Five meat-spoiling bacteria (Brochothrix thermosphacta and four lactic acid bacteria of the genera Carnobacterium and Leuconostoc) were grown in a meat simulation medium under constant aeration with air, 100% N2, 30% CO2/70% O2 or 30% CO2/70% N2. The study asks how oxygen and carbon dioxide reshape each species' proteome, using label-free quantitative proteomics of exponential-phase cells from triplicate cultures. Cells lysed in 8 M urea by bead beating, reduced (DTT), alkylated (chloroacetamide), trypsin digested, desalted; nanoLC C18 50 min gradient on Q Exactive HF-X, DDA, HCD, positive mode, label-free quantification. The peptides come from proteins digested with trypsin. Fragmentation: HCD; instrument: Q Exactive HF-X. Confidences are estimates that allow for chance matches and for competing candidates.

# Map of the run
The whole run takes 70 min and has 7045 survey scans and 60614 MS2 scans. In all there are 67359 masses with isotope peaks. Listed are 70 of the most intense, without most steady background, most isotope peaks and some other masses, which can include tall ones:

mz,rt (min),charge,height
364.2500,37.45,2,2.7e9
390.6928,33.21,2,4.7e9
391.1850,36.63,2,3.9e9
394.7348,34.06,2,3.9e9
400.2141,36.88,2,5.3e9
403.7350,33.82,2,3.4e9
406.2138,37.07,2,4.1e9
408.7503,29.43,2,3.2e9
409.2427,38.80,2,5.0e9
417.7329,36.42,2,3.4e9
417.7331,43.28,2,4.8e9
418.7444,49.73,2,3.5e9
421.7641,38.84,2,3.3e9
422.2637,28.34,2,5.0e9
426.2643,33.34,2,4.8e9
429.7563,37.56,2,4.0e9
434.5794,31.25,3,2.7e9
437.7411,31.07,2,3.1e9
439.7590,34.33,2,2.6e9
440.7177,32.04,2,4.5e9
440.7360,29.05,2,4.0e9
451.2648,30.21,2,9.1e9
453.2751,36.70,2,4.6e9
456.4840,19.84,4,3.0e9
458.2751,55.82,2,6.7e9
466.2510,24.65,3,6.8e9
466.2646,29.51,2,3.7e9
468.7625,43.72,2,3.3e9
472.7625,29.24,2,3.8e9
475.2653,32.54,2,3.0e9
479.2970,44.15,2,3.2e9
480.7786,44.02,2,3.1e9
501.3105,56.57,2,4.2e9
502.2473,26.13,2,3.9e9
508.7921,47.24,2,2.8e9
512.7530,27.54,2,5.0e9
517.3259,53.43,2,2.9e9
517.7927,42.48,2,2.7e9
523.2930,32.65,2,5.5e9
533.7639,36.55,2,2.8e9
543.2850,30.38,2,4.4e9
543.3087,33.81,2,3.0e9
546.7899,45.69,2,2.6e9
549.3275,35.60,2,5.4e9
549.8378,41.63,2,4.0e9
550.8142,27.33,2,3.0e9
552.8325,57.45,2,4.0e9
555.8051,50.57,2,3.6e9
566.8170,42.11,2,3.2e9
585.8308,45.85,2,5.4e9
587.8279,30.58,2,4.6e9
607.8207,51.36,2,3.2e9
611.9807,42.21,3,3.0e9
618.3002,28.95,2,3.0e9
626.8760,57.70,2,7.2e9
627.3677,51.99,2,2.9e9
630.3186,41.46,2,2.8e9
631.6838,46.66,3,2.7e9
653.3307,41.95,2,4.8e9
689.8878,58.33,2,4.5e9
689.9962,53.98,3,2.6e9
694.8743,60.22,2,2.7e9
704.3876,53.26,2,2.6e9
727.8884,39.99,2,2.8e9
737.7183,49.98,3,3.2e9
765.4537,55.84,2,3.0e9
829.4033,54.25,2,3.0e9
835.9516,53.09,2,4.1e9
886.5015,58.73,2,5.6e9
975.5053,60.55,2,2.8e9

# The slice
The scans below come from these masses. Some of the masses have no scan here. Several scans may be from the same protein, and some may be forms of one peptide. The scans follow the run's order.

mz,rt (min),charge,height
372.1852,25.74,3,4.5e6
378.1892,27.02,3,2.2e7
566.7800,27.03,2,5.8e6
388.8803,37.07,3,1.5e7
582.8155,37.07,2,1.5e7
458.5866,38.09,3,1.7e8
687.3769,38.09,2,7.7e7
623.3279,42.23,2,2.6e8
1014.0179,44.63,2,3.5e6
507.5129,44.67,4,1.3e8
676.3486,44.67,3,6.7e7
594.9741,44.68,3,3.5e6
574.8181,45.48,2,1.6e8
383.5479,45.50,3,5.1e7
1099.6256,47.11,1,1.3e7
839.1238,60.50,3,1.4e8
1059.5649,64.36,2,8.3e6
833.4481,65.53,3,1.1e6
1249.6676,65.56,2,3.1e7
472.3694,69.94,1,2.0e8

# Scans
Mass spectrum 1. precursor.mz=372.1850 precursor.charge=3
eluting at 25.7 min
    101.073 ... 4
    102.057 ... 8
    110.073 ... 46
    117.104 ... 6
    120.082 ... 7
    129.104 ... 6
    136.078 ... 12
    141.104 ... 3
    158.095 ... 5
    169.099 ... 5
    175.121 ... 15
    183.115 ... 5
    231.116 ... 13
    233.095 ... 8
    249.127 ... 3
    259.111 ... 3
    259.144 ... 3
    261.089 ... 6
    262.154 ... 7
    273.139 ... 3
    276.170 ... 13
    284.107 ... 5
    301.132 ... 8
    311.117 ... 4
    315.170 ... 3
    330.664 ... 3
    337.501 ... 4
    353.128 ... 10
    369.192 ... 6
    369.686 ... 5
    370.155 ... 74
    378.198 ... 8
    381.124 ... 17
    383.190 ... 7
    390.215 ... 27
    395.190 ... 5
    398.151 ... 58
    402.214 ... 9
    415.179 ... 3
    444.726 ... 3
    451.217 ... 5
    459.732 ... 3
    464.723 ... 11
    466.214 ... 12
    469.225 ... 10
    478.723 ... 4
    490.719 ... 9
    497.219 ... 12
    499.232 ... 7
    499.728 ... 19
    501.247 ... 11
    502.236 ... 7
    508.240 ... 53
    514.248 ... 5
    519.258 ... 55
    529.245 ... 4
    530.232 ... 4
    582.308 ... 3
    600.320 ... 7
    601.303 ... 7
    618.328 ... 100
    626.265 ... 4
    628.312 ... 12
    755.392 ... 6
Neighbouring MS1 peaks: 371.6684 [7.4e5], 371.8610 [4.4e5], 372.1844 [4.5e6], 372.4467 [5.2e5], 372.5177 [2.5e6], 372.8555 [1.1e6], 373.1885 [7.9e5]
Matched peaks: y5 = 618.328, internal-N(-17.03)YH = 398.151, y4 = 519.258, y8 2+ = 508.240, imm H = 110.073, y3 = 390.215, y8-NH3 2+ = 499.728, y1 = 175.121, y2 = 276.170, b4 = 497.219, imm Y = 136.078, y4-H2O = 501.247, a4 = 469.225, internal-YH = 301.132, internal-N(-17.03)Y-CO = 233.095, imm E = 102.057, y6 2+ = 378.198, y5-NH3 = 601.303, y8-H2O 2+ = 499.232, y4-NH3 = 502.236, y5-H2O = 600.320, y6-H2O 2+ = 369.192, internal-N(-17.03)Y = 261.089, y6 = 755.392, y6-NH3 2+ = 369.686, y7-NH3 2+ = 451.217, y1-NH3 = 158.095, a2 = 169.099, internal-YHVE = 529.245, internal-YH-CO = 273.139, y7 2+ = 459.732, y2-NH3 = 259.144
Leading candidate: VN(-17.03)YHVENTR (70%)
From: DNA-directed RNA polymerase subunit alpha (rpoA, A0A9Q3XTV5), if the peptide is right

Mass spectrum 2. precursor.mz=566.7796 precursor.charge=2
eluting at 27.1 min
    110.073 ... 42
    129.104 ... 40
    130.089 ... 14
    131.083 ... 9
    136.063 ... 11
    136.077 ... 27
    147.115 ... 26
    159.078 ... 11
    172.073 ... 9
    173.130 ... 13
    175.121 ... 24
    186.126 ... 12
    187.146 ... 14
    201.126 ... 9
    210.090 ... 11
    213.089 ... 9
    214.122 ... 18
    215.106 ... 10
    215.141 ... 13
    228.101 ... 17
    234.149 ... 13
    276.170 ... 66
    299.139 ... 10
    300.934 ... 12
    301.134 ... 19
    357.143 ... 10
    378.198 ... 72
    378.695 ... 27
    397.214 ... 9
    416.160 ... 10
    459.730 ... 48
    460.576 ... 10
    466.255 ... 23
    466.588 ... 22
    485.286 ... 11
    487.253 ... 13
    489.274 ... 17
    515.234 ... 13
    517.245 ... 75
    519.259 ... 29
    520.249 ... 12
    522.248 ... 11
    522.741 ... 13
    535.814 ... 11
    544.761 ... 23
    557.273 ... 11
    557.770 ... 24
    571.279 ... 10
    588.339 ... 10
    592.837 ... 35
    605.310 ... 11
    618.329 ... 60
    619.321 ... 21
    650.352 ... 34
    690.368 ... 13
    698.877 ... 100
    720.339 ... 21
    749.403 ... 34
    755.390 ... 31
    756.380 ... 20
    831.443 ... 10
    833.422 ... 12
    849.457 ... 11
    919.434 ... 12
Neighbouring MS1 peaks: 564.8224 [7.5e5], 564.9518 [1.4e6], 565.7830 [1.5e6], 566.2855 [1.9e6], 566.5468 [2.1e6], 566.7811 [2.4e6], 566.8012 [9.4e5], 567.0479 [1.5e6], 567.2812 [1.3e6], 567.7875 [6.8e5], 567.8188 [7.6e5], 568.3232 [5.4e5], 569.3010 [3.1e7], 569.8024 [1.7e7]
Matched peaks: y8 2+ = 517.245, y6 2+ = 378.198, y2 = 276.170, y5 = 618.329, y7 2+ = 459.730, imm H = 110.073, y6 = 755.390, y4 = 519.259, imm Y = 136.077, p-H2O 2+ = 557.770, y1 = 175.121, b4 = 515.234, b5-NH3 2+ = 299.139, b2 = 215.106, internal-N(+0.98)YH = 416.160
Leading candidate: VN(+0.98)YHVENTR (98%)
From: DNA-directed RNA polymerase subunit alpha (rpoA, A0A9Q3XTV5)

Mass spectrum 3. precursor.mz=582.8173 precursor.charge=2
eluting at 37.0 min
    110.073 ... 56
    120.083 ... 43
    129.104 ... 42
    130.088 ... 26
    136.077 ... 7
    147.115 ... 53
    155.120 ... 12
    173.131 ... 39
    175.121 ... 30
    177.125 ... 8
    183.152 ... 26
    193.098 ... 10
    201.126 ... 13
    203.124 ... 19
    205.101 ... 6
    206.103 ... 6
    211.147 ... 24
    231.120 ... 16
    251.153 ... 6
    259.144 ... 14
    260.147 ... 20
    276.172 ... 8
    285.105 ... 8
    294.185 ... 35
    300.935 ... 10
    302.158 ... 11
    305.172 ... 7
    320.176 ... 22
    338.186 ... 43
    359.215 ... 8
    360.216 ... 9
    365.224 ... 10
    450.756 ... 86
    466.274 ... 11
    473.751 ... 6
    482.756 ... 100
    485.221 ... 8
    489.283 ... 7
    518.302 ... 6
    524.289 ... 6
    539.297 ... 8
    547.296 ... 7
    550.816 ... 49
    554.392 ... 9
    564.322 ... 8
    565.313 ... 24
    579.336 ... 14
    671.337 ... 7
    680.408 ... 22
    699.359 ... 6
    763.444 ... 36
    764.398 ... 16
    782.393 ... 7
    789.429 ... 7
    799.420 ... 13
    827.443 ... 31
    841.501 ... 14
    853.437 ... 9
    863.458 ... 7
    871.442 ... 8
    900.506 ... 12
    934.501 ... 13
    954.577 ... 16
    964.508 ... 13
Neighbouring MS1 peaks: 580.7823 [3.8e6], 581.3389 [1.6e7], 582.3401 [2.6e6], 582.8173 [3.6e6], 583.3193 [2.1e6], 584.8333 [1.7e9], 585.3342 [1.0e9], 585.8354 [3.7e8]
Matched peaks: y8 2+ = 482.756, y8-CH4SO 2+ = 450.756, imm H = 110.073, y1 = 147.115, p-CH4SO 2+ = 550.816, imm F = 120.083, b3 = 338.186, y1-H2O = 129.104, a2 = 173.131, y7-CH4SO = 763.444, y2 = 294.185, y7 = 827.443, y1-NH3 = 130.088, b3-H2O = 320.176, y6 = 680.408, b2 = 201.126, y8 = 964.508, y8-CH4SO = 900.506, y4 = 466.274, y3 = 365.224, b8-H2O = 853.437, y9 2+ = 539.297, b4 = 485.221, b8 = 871.442, internal-HM(+15.99) = 285.105, y2-H2O = 276.172, b7-H2O = 782.393, b6 = 699.359, internal-LH = 251.153, y8-H2O 2+ = 473.751
Leading candidate: SLHM(+15.99)TITAFK (99%)
From: DNA-directed RNA polymerase subunit alpha (rpoA, A0A9Q3XTV5)

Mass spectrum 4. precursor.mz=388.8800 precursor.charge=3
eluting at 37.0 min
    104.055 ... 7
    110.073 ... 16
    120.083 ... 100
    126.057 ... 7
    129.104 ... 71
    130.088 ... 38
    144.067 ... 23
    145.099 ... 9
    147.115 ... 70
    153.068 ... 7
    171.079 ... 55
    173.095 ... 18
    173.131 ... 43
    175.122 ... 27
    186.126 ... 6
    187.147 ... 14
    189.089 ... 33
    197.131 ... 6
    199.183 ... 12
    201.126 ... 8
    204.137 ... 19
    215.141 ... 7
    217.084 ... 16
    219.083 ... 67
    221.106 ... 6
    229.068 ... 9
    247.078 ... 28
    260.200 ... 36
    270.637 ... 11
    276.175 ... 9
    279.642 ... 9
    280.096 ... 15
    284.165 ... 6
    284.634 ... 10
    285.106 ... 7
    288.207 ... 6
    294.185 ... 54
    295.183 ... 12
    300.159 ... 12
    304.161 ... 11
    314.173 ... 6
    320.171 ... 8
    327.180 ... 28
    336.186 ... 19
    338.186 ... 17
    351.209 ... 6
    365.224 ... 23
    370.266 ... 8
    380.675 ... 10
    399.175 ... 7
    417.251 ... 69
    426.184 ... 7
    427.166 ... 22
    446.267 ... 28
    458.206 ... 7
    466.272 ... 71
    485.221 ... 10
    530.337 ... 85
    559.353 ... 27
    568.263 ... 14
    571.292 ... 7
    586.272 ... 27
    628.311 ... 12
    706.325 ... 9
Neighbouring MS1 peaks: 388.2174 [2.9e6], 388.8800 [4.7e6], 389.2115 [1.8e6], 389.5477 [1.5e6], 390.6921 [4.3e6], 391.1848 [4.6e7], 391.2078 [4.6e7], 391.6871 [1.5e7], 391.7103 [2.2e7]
The same neutral mass as scan 3, at another charge and at about the same time. The peaks in common include scan 3's b2, b3, b4, y1, y2, y3 and y4.
Matched peaks: imm F = 120.083, y1-H2O = 129.104, y4 = 466.272, y1 = 147.115, y2 = 294.185, a2 = 173.131, y1-NH3 = 130.088, b5 = 586.272, y3 = 365.224, b3 = 338.186, imm H = 110.073, b5-H2O = 568.263, b4 = 485.221, b5-H2O 2+ = 284.634, y2-H2O = 276.175, b2 = 201.126, imm M = 104.055
Leading candidate: SLHM(+15.99)TITAFK (99%)
From: DNA-directed RNA polymerase subunit alpha (rpoA, A0A9Q3XTV5)

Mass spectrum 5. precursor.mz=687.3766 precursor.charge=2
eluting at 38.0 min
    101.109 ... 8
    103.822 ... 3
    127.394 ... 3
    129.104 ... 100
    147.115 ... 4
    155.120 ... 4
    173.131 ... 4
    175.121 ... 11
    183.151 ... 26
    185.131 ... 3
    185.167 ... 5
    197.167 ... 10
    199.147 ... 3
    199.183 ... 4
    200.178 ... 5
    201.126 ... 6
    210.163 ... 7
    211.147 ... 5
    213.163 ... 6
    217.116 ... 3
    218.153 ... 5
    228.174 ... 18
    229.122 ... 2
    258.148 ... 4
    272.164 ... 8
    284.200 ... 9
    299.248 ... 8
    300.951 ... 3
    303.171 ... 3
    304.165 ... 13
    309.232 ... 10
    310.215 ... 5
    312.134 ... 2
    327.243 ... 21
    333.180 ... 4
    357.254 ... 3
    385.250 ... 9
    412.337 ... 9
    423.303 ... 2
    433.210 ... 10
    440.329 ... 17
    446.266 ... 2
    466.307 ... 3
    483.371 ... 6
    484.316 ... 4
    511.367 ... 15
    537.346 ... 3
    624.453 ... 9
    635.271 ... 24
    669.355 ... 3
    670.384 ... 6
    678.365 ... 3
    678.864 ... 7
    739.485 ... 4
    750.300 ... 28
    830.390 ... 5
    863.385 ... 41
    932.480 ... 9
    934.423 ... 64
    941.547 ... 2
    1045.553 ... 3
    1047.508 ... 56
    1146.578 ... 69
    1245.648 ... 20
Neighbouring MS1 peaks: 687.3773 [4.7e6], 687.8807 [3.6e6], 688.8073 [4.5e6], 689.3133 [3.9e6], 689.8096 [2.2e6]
Matched peaks: y10 = 1146.578, y8 = 934.423, y9 = 1047.508, y7 = 863.385, y6 = 750.300, y5 = 635.271, b3 = 327.243, y11 = 1245.648, b2 = 228.174, b4 = 440.329, b5 = 511.367, y2 = 304.165, y1 = 175.121, y3 = 433.210, b3-H2O = 309.232, a4 = 412.337, b6 = 624.453, internal-VLA = 284.200, a1 = 101.109, a3 = 299.248, p-NH3 2+ = 678.864, b2-H2O = 210.163, a5 = 483.371, internal-ID-CO = 201.126, internal-VL = 213.163, a2 = 200.178, b2-NH3 = 211.147, internal-VL-CO = 185.167, b3-NH3 = 310.215, b7 = 739.485, p-H2O 2+ = 678.365, internal-LA = 185.131, internal-VV = 199.147, internal-ID = 229.122, b9 = 941.547, b4-NH3 = 423.303
Leading candidate: KVVLAIDSDEER (99%)
From: DNA-directed RNA polymerase subunit alpha (rpoA, A0A9Q3XTV5)

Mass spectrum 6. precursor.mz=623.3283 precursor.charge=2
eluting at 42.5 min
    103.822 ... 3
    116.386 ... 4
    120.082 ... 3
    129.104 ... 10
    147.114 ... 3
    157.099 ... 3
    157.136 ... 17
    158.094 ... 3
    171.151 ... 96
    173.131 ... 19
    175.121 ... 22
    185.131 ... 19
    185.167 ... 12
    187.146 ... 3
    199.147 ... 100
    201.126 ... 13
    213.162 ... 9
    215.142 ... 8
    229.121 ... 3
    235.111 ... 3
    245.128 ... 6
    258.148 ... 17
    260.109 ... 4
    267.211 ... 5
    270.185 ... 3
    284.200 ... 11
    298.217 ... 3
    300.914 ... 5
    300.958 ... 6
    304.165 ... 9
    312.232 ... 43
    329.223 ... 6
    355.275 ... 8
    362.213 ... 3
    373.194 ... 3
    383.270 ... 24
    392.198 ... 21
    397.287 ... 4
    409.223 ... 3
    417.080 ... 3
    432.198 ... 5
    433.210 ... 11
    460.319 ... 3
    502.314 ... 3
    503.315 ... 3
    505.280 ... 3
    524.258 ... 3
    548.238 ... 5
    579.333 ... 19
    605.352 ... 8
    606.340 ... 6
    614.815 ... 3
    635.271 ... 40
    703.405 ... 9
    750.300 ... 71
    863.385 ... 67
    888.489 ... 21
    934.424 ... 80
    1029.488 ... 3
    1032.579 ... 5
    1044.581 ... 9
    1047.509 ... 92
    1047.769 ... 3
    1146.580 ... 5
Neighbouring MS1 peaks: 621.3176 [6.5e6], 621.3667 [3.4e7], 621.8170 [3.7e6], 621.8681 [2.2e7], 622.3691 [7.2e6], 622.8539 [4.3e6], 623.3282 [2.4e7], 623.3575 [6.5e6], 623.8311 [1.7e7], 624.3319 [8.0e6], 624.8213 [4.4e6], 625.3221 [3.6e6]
Against scan 5, the neutral mass is about 128.10 Da lighter. Recurring here: scan 5's y2, y3, y5, y6, y7, y8, y9 and y10. Shifted by that mass: scan 5's b3 to 199.147 (b2 here), b4 to 312.232 (b3 here), b5 to 383.270 (b4 here).
Matched peaks: b2 = 199.147, a2 = 171.151, y9 = 1047.509, y8 = 934.424, y6 = 750.300, y7 = 863.385, b3 = 312.232, y5 = 635.271, b4 = 383.270, y1 = 175.121, internal-LA = 185.131, internal-LA-CO = 157.136, internal-ID-CO = 201.126, internal-VL-CO = 185.167, internal-VLA = 284.200, y3 = 433.210, internal-VL = 213.162, y2 = 304.165, a4 = 355.275, y7 2+ = 432.198, y4 = 548.238, y10 = 1146.580, internal-VLAI = 397.287, y1-NH3 = 158.094, p-NH3 2+ = 614.815, y9 2+ = 524.258, internal-LAI = 298.217, internal-ID = 229.121
Leading candidate: VVLAIDSDEER (99%)
From: DNA-directed RNA polymerase subunit alpha (rpoA, A0A9Q3XTV5)

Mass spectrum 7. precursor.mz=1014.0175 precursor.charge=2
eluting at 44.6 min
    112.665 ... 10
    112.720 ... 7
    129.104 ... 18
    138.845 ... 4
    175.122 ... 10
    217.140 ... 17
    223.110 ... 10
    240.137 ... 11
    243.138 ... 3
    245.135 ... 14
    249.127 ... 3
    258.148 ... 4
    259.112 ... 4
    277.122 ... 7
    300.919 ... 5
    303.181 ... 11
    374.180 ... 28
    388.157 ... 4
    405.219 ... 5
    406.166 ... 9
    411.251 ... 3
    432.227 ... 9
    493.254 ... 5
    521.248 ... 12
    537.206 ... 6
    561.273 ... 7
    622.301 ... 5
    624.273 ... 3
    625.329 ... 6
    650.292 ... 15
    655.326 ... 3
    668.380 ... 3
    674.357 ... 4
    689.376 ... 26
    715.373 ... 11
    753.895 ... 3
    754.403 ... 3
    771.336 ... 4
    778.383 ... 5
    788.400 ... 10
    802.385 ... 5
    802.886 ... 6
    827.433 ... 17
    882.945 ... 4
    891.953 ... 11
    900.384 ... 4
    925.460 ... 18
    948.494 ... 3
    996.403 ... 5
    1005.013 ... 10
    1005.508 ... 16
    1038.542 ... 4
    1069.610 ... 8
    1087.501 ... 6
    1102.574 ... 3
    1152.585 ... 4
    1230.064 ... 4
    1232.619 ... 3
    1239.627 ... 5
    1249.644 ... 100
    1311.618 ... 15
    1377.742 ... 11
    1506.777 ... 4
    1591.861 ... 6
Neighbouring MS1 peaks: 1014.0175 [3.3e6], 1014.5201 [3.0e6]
Matched peaks: y11 = 1249.644, b3 = 374.180, y12 2+ = 689.376, y8 = 925.460, a2 = 217.140, y14 2+ = 827.433, p-NH3 2+ = 1005.508, b5 = 650.292, b2 = 245.135, b4 = 521.248, internal-EK-H2O = 240.137, y12 = 1377.742, y15 2+ = 891.953, y3 = 303.181, y1 = 175.122, y7 = 788.400, p-H2O 2+ = 1005.013, internal-EFE = 406.166, y4 = 432.227, internal-EF = 277.122, y5 = 561.273, y11 2+ = 625.329, internal-FEK = 405.219, b10 = 1239.627, a5 = 622.301, b6 = 778.383, a4 = 493.254, y13 = 1506.777, internal-EK = 258.148, y10 = 1152.585, internal-EFE-H2O = 388.157, y9 = 1038.542, y6 = 674.357, y15-H2O 2+ = 882.945, internal-EF-H2O = 259.112, y13 2+ isotope = 754.403, b9 = 1102.574, y16 2+ = 948.494, y13 2+ = 753.895, internal-IE = 243.138, y11-NH3 = 1232.619, internal-EF-CO = 249.127
Leading candidate: MIEFEKPNIHNIEEGAR (99%)
From: DNA-directed RNA polymerase subunit alpha (rpoA, A0A9Q3XTV5)

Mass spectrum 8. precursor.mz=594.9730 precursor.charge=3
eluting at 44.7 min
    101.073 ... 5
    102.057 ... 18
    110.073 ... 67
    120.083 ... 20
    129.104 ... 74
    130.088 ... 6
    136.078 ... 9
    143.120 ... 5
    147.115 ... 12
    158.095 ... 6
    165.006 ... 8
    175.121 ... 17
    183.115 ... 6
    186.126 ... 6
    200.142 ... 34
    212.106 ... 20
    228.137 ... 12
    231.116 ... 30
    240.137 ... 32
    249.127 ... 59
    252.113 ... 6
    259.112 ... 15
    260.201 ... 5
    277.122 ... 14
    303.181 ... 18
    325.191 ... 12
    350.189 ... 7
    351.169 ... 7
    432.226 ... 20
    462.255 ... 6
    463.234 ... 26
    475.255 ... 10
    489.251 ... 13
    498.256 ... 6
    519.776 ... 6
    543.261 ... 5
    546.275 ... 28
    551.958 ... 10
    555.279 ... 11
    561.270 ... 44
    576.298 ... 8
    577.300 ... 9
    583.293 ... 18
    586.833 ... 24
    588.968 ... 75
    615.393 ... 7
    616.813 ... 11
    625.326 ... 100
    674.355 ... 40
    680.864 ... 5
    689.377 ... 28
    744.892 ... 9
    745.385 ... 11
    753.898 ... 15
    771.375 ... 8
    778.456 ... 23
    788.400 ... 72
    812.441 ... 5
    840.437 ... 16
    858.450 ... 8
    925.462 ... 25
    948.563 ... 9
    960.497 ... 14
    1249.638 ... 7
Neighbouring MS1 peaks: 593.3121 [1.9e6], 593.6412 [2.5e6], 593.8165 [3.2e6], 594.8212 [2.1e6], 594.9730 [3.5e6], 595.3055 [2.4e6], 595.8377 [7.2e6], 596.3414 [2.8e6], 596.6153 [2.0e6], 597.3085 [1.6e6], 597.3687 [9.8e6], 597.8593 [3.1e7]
Relative to scan 7, this peptide measures about 244.12 Da lighter. The peaks in common include scan 7's y5, y6, y7, y8, y11, y11 2+, y12 2+ and y13 2+. Moved by the same mass: that scan's b4 to 277.122 (b2 here), b9 to 858.450 (b7 here).
Matched peaks: y11 2+ = 625.326, p-H2O 3+ = 588.968, y7 = 788.400, imm H = 110.073, a2 = 249.127, y5 = 561.270, y6 = 674.355, internal-NI-CO = 200.142, b9-H2O 2+ = 546.275, y12 2+ = 689.377, y8 2+ = 463.234, y8 = 925.462, imm F = 120.083, internal-PN = 212.106, y4 = 432.226, a1 = 102.057, y3 = 303.181, y1 = 175.121, b7-H2O = 840.437, b2-H2O = 259.112, y13 2+ = 753.898, b2 = 277.122, b8-H2O 2+ = 489.251, internal-PNI = 325.191, internal-NI = 228.137, b9 2+ = 555.279, y11-NH3 2+ = 616.813, y13-NH3 2+ = 745.385, y14 3+ = 551.958, y13-H2O 2+ = 744.892, internal-PNIHN = 576.298, b7 = 858.450, y7-NH3 = 771.375, y11 = 1249.638, b8 2+ = 498.256, y9 2+ = 519.776, internal-PNIH = 462.255, internal-HN = 252.113, y1-NH3 = 158.095, y5-H2O = 543.261, y12-NH3 2+ = 680.864
Leading candidate: EFEKPNIHNIEEGAR (99%)
From: DNA-directed RNA polymerase subunit alpha (rpoA, A0A9Q3XTV5)

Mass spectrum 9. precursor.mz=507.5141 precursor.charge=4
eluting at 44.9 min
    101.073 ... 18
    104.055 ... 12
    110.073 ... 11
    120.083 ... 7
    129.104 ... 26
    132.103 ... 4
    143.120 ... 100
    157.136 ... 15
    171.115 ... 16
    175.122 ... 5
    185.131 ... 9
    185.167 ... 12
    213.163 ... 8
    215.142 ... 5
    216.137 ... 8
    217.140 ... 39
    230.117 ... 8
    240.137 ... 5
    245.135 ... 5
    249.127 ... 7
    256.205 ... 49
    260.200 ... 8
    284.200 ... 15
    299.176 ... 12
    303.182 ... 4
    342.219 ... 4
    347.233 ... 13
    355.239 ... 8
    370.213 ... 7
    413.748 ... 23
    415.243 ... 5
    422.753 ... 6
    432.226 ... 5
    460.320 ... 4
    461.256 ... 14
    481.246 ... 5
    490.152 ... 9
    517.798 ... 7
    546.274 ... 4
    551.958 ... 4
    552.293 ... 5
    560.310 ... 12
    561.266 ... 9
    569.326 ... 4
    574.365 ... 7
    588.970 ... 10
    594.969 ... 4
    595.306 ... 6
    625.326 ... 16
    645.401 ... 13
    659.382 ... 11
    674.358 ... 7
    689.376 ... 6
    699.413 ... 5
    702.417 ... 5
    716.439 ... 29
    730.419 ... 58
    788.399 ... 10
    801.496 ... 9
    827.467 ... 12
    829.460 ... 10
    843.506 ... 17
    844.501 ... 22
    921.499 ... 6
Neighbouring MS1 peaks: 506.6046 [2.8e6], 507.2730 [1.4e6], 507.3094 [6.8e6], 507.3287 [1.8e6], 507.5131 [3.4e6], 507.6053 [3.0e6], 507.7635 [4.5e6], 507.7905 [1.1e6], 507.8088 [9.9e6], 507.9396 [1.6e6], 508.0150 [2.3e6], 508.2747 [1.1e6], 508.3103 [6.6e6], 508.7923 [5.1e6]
Same neutral mass as scan 7, at another charge and at about the same time. The peaks in common include scan 7's y1, y3, y4, y5, y6, y7, y11 2+ and y12 2+.
Matched peaks: a2 = 217.140, y11 2+ = 625.326, imm M = 104.055, imm H = 110.073, y7 = 788.399, y5 = 561.266, imm F = 120.083, y6 = 674.358, y12 2+ = 689.376, y15 3+ isotope = 595.306, y4 = 432.226, y1 = 175.122, b2 = 245.135, y14 3+ isotope = 552.293, y15 3+ = 594.969, y3 = 303.182, y14 3+ = 551.958
Leading candidate: MIEFEKPNIHNIEEGAR (99%)
From: DNA-directed RNA polymerase subunit alpha (rpoA, A0A9Q3XTV5)
Probable co-eluting peptide: GLQAANISKL/2 at m/z 507.81, with y1 = 132.103, b2 = 171.115, y2 = 260.200, b3 = 299.176, y3 = 347.233, b4 = 370.213, y4 = 460.320, y5 = 574.365, y6 = 645.401, y7 = 716.439, y8 = 844.501

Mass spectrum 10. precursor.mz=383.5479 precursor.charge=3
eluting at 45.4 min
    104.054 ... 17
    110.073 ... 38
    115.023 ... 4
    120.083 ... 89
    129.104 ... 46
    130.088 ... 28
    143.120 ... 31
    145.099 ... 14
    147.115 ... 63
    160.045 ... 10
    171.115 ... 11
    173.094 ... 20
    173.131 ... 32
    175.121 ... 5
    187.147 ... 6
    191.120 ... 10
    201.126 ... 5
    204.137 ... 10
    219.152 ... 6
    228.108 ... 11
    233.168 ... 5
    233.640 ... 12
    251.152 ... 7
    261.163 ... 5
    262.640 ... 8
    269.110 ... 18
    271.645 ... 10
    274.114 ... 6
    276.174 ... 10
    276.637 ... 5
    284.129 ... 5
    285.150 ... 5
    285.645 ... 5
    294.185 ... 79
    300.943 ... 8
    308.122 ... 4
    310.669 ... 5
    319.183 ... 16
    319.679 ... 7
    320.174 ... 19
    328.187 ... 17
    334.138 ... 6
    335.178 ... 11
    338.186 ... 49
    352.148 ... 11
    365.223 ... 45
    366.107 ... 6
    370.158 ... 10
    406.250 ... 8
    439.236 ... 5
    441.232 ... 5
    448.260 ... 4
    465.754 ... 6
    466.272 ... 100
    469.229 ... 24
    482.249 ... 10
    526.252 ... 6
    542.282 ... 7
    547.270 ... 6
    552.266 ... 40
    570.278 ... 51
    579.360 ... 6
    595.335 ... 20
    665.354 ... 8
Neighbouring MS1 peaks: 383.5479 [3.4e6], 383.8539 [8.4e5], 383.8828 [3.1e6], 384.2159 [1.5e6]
Relative to scan 4, this peptide measures about 16.00 Da lighter. Recurring here: scan 4's b2, b3, y1, y2, y3 and y4. Moved by the same mass: scan 4's b4 to 469.229, b5 to 570.278.
Matched peaks: y4 = 466.272, imm F = 120.083, y2 = 294.185, y1 = 147.115, b5 = 570.278, b3 = 338.186, y1-H2O = 129.104, y3 = 365.223, b5-H2O = 552.266, imm H = 110.073, a2 = 173.131, y1-NH3 = 130.088, b4 = 469.229, internal-TA = 173.094, b3-H2O = 320.174, internal-HM = 269.110, imm M = 104.054, internal-TA-CO = 145.099, y4 2+ = 233.640, internal-HMT-H2O = 352.148, internal-HMT = 370.158, y2-H2O = 276.174, b6-H2O = 665.354, internal-LH = 251.152, a5 = 542.282, y8-H2O 2+ = 465.754, y5 = 579.360, a4 = 441.232, b5-H2O 2+ = 276.637, b2 = 201.126, b5 2+ = 285.645, y4-H2O = 448.260
Leading candidate: SLHMTITAFK (99%)
From: DNA-directed RNA polymerase subunit alpha (rpoA, A0A9Q3XTV5)

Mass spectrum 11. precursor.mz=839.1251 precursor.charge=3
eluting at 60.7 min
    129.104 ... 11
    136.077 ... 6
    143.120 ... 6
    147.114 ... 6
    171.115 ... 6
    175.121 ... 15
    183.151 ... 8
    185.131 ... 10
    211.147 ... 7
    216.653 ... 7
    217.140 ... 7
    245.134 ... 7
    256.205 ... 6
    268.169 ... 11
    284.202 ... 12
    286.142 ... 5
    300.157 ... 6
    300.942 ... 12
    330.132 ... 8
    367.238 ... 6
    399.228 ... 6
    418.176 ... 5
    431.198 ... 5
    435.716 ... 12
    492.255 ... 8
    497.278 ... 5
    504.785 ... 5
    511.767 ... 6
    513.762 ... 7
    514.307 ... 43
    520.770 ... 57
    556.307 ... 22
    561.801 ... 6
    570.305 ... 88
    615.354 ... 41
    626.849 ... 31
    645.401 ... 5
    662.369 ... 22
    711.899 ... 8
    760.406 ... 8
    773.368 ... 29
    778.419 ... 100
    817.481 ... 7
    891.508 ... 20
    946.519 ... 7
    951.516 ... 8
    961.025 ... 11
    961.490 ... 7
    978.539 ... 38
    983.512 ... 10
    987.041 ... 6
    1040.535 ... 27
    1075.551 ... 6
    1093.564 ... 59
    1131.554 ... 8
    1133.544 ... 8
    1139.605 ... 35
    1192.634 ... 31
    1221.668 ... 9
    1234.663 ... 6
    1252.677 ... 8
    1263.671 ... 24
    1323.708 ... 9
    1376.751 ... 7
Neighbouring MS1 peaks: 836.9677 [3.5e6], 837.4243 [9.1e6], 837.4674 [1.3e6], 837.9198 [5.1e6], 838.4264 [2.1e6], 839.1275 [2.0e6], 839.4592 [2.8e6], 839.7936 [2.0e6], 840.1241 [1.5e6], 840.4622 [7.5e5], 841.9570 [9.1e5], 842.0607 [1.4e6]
Matched peaks: y6 = 778.419, b10 2+ = 570.305, y9 = 1093.564, b9 2+ = 520.770, y4 = 514.307, y5 = 615.354, y8 = 978.539, b10 = 1139.605, b11 2+ = 626.849, y10 = 1192.634, b6 = 773.368, b9 = 1040.535, y11 = 1263.671, b12 2+ = 662.369, y7 = 891.508, y1 = 175.121, b7 2+ = 435.716, internal-VLA = 284.202, internal-PIG = 268.169, internal-LA = 185.131, b8 = 983.512, b12 = 1323.708, b11 = 1252.677, internal-PI-CO = 183.151, y6-H2O = 760.406, b8 2+ = 492.255, b13 2+ = 711.899, y12 = 1376.751, internal-PI = 211.147, internal-LAVD = 399.228, internal-IG = 171.115, internal-IG-CO = 143.120, internal-PIGV = 367.238, b11-H2O = 1234.663, y9-H2O = 1075.551, imm Y = 136.077, b9-H2O 2+ = 511.767, y4-NH3 = 497.278, internal-AVD = 286.142
Leading candidate: QLRDEMPIGVLAVDSIYTPIER (99%)
From: DNA-directed RNA polymerase subunit alpha (rpoA, A0A9Q3XTV5)

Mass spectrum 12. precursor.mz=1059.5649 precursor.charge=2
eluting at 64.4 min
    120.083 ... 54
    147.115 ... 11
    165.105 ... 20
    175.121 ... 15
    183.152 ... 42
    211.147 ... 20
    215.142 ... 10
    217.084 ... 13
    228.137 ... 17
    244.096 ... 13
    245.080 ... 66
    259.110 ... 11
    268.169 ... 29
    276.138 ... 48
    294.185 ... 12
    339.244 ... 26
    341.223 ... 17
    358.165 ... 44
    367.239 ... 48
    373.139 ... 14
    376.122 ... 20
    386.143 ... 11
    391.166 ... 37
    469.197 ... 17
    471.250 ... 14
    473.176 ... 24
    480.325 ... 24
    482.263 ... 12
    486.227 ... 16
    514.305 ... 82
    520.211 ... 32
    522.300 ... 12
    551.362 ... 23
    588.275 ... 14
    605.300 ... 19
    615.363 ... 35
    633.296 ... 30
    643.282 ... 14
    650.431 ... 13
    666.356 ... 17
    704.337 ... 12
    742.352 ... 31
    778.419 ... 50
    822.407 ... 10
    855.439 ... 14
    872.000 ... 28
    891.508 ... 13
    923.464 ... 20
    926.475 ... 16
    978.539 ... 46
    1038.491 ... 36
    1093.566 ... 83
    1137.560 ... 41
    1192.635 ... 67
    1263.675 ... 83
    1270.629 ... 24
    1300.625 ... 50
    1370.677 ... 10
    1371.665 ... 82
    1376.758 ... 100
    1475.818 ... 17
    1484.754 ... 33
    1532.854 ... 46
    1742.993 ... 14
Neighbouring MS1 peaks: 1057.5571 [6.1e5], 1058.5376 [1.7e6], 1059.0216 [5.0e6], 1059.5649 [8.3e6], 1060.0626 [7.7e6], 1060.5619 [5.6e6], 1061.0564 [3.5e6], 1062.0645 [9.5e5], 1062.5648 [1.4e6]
Compared with scan 11, the neutral mass is about 397.24 Da lighter. The peaks in common include that scan's y4, y6, y7, y8, y9, y10, y11 and y12. Shifted by that mass: that scan's b6 to 376.122 (b3 here), b9 to 643.282 (b6 here), b10 to 742.352 (b7 here), b11 to 855.439 (b8 here), b12 to 926.475 (b9 here).
Matched peaks: y12 = 1376.758, y11 = 1263.675, y9 = 1093.566, y4 = 514.305, y10 = 1192.635, b2 = 245.080, y6 = 778.419, internal-PIGV = 367.239, y8 = 978.539, y14 = 1532.854, internal-PI-CO = 183.152, b7 = 742.352, internal-PIG = 268.169, y16 2+ = 872.000, internal-PIGVL = 480.325, b4 = 473.176, internal-PIGVLA = 551.362, b3 = 376.122, internal-PI = 211.147, internal-GVLA = 341.223, y13 = 1475.818, b9 = 926.475, y1 = 175.121, b8 = 855.439, y16 = 1742.993, b6 = 643.282, a2 = 217.084, y7 = 891.508
Leading candidate: DEMPIGVLAVDSIYTPIER (90%)
From: DNA-directed RNA polymerase subunit alpha (rpoA, A0A9Q3XTV5)

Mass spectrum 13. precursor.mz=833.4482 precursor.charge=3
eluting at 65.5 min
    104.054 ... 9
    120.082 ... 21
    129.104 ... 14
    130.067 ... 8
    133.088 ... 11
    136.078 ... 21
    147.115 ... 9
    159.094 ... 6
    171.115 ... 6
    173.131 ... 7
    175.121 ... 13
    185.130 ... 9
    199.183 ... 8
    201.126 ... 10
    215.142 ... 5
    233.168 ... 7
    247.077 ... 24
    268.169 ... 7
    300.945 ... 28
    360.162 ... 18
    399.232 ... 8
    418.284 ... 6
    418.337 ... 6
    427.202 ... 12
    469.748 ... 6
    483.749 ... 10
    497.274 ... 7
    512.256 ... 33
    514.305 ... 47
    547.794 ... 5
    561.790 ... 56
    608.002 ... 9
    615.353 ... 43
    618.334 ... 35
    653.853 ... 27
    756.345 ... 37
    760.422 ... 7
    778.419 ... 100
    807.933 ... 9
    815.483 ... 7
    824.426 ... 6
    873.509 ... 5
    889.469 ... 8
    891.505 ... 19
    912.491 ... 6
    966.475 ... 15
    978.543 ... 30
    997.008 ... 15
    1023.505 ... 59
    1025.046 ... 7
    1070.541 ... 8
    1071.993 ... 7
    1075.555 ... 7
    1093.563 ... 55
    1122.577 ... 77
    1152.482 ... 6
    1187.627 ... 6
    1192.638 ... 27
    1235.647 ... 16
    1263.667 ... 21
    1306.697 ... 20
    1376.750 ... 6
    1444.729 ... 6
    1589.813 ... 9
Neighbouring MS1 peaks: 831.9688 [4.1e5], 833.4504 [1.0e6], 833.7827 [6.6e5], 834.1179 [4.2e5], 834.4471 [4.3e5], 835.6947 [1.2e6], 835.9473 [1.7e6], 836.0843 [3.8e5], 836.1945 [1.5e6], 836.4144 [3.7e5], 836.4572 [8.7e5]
Relative to scan 11, this peptide measures about 17.03 Da lighter. The peaks in common include that scan's y5, y6, y7, y8, y9, y10, y11 and y12. Shifted by that mass, divided by the ion's charge: that scan's b6 to 756.345, b7 2+ to 427.202, b8 to 966.475, b8 2+ to 483.749, b9 to 1023.505.
Matched peaks: y6 = 778.419, b10 = 1122.577, b9 = 1023.505, b10 2+ = 561.790, y9 = 1093.563, y4 = 514.305, y5 = 615.353, b6 = 756.345, b11 2+ = 618.334, b9 2+ = 512.256, y8 = 978.543, b12 2+ = 653.853, y10 = 1192.638, y11 = 1263.667, imm Y = 136.078, b12 = 1306.697, y7 = 891.505, b8 = 966.475, y1 = 175.121, b7 2+ = 427.202, internal-SI = 201.126, b8 2+ = 483.749, b15-H2O = 1589.813, internal-LA = 185.130, imm M = 104.054, y4-NH3 = 497.274, internal-SI-CO = 173.131, y9-H2O = 1075.555, internal-PIG = 268.169, y12 = 1376.750, internal-IG = 171.115
Leading candidate: (-17.03)-QLRDEMPIGVLAVDSIYTPIER (99%)
From: DNA-directed RNA polymerase subunit alpha (rpoA, A0A9Q3XTV5)

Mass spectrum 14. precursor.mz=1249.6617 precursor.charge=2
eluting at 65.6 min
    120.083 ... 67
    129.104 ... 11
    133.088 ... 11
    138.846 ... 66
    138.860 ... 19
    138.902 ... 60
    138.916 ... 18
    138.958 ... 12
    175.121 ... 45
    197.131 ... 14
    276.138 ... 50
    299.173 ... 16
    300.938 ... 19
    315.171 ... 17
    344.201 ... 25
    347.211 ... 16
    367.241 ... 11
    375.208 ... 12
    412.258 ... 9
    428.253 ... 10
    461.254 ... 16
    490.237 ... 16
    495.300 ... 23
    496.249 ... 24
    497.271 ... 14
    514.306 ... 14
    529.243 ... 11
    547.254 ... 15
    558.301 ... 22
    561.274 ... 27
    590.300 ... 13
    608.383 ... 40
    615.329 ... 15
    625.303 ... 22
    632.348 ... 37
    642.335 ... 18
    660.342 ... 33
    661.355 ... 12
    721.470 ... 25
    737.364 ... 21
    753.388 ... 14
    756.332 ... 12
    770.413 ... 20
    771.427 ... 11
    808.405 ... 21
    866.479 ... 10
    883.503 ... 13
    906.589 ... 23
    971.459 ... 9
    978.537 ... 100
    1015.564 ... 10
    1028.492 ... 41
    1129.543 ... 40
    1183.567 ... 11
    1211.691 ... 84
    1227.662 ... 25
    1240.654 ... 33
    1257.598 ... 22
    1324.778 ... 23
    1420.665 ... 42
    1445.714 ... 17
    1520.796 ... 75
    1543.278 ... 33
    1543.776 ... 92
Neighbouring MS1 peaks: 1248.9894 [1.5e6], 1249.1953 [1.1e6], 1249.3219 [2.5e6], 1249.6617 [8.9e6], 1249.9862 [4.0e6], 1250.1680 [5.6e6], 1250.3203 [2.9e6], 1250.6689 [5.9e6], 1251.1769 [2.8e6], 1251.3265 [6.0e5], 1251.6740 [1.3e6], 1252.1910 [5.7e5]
Same neutral mass as scan 13, in a different charge state and at about the same time. Recurring here: that scan's y1, y4 and y8.
Matched peaks: y8 = 978.537, b14 = 1520.796, y1 = 175.121, p-H2O 2+ = 1240.654, b5 = 625.303, y4 = 514.306, a2 = 197.131, internal-PIGV = 367.241
Leading candidate: (-17.03)-QLRDEMPIGVLAVDSIYTPIER (90%)
From: DNA-directed RNA polymerase subunit alpha (rpoA, A0A9Q3XTV5)

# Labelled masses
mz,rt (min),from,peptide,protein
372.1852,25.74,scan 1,VN(-17.03)YHVENTR (uncertain),"rpoA, if the peptide is right"
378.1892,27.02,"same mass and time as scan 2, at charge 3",VN(+0.98)YHVENTR,rpoA
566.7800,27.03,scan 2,VN(+0.98)YHVENTR,rpoA
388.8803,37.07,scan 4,SLHM(+15.99)TITAFK,rpoA
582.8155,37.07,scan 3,SLHM(+15.99)TITAFK,rpoA
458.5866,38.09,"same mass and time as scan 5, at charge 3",KVVLAIDSDEER,rpoA
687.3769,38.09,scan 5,KVVLAIDSDEER,rpoA
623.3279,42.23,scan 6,VVLAIDSDEER,rpoA
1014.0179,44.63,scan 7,MIEFEKPNIHNIEEGAR,rpoA
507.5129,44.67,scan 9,MIEFEKPNIHNIEEGAR,rpoA
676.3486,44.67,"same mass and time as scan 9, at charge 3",MIEFEKPNIHNIEEGAR,rpoA
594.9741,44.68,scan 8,EFEKPNIHNIEEGAR,rpoA
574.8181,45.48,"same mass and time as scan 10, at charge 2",SLHMTITAFK,rpoA
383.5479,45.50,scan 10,SLHMTITAFK,rpoA
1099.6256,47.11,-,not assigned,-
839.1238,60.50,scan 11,QLRDEMPIGVLAVDSIYTPIER,rpoA
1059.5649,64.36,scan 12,DEMPIGVLAVDSIYTPIER,rpoA
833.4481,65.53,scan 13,(-17.03)-QLRDEMPIGVLAVDSIYTPIER,rpoA
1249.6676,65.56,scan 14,(-17.03)-QLRDEMPIGVLAVDSIYTPIER,rpoA
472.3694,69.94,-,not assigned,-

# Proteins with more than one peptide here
- Scans 2, 3, 4, 5, 6, 7, 8, 9, 10, 11, 12, 13 and 14: 8 peptides of DNA-directed RNA polymerase subunit alpha (rpoA, A0A9Q3XTV5). These scans cover residues 1-17, 82-93, 133-142 and 154-184 of its 314 residues. Scan 1 may belong here too.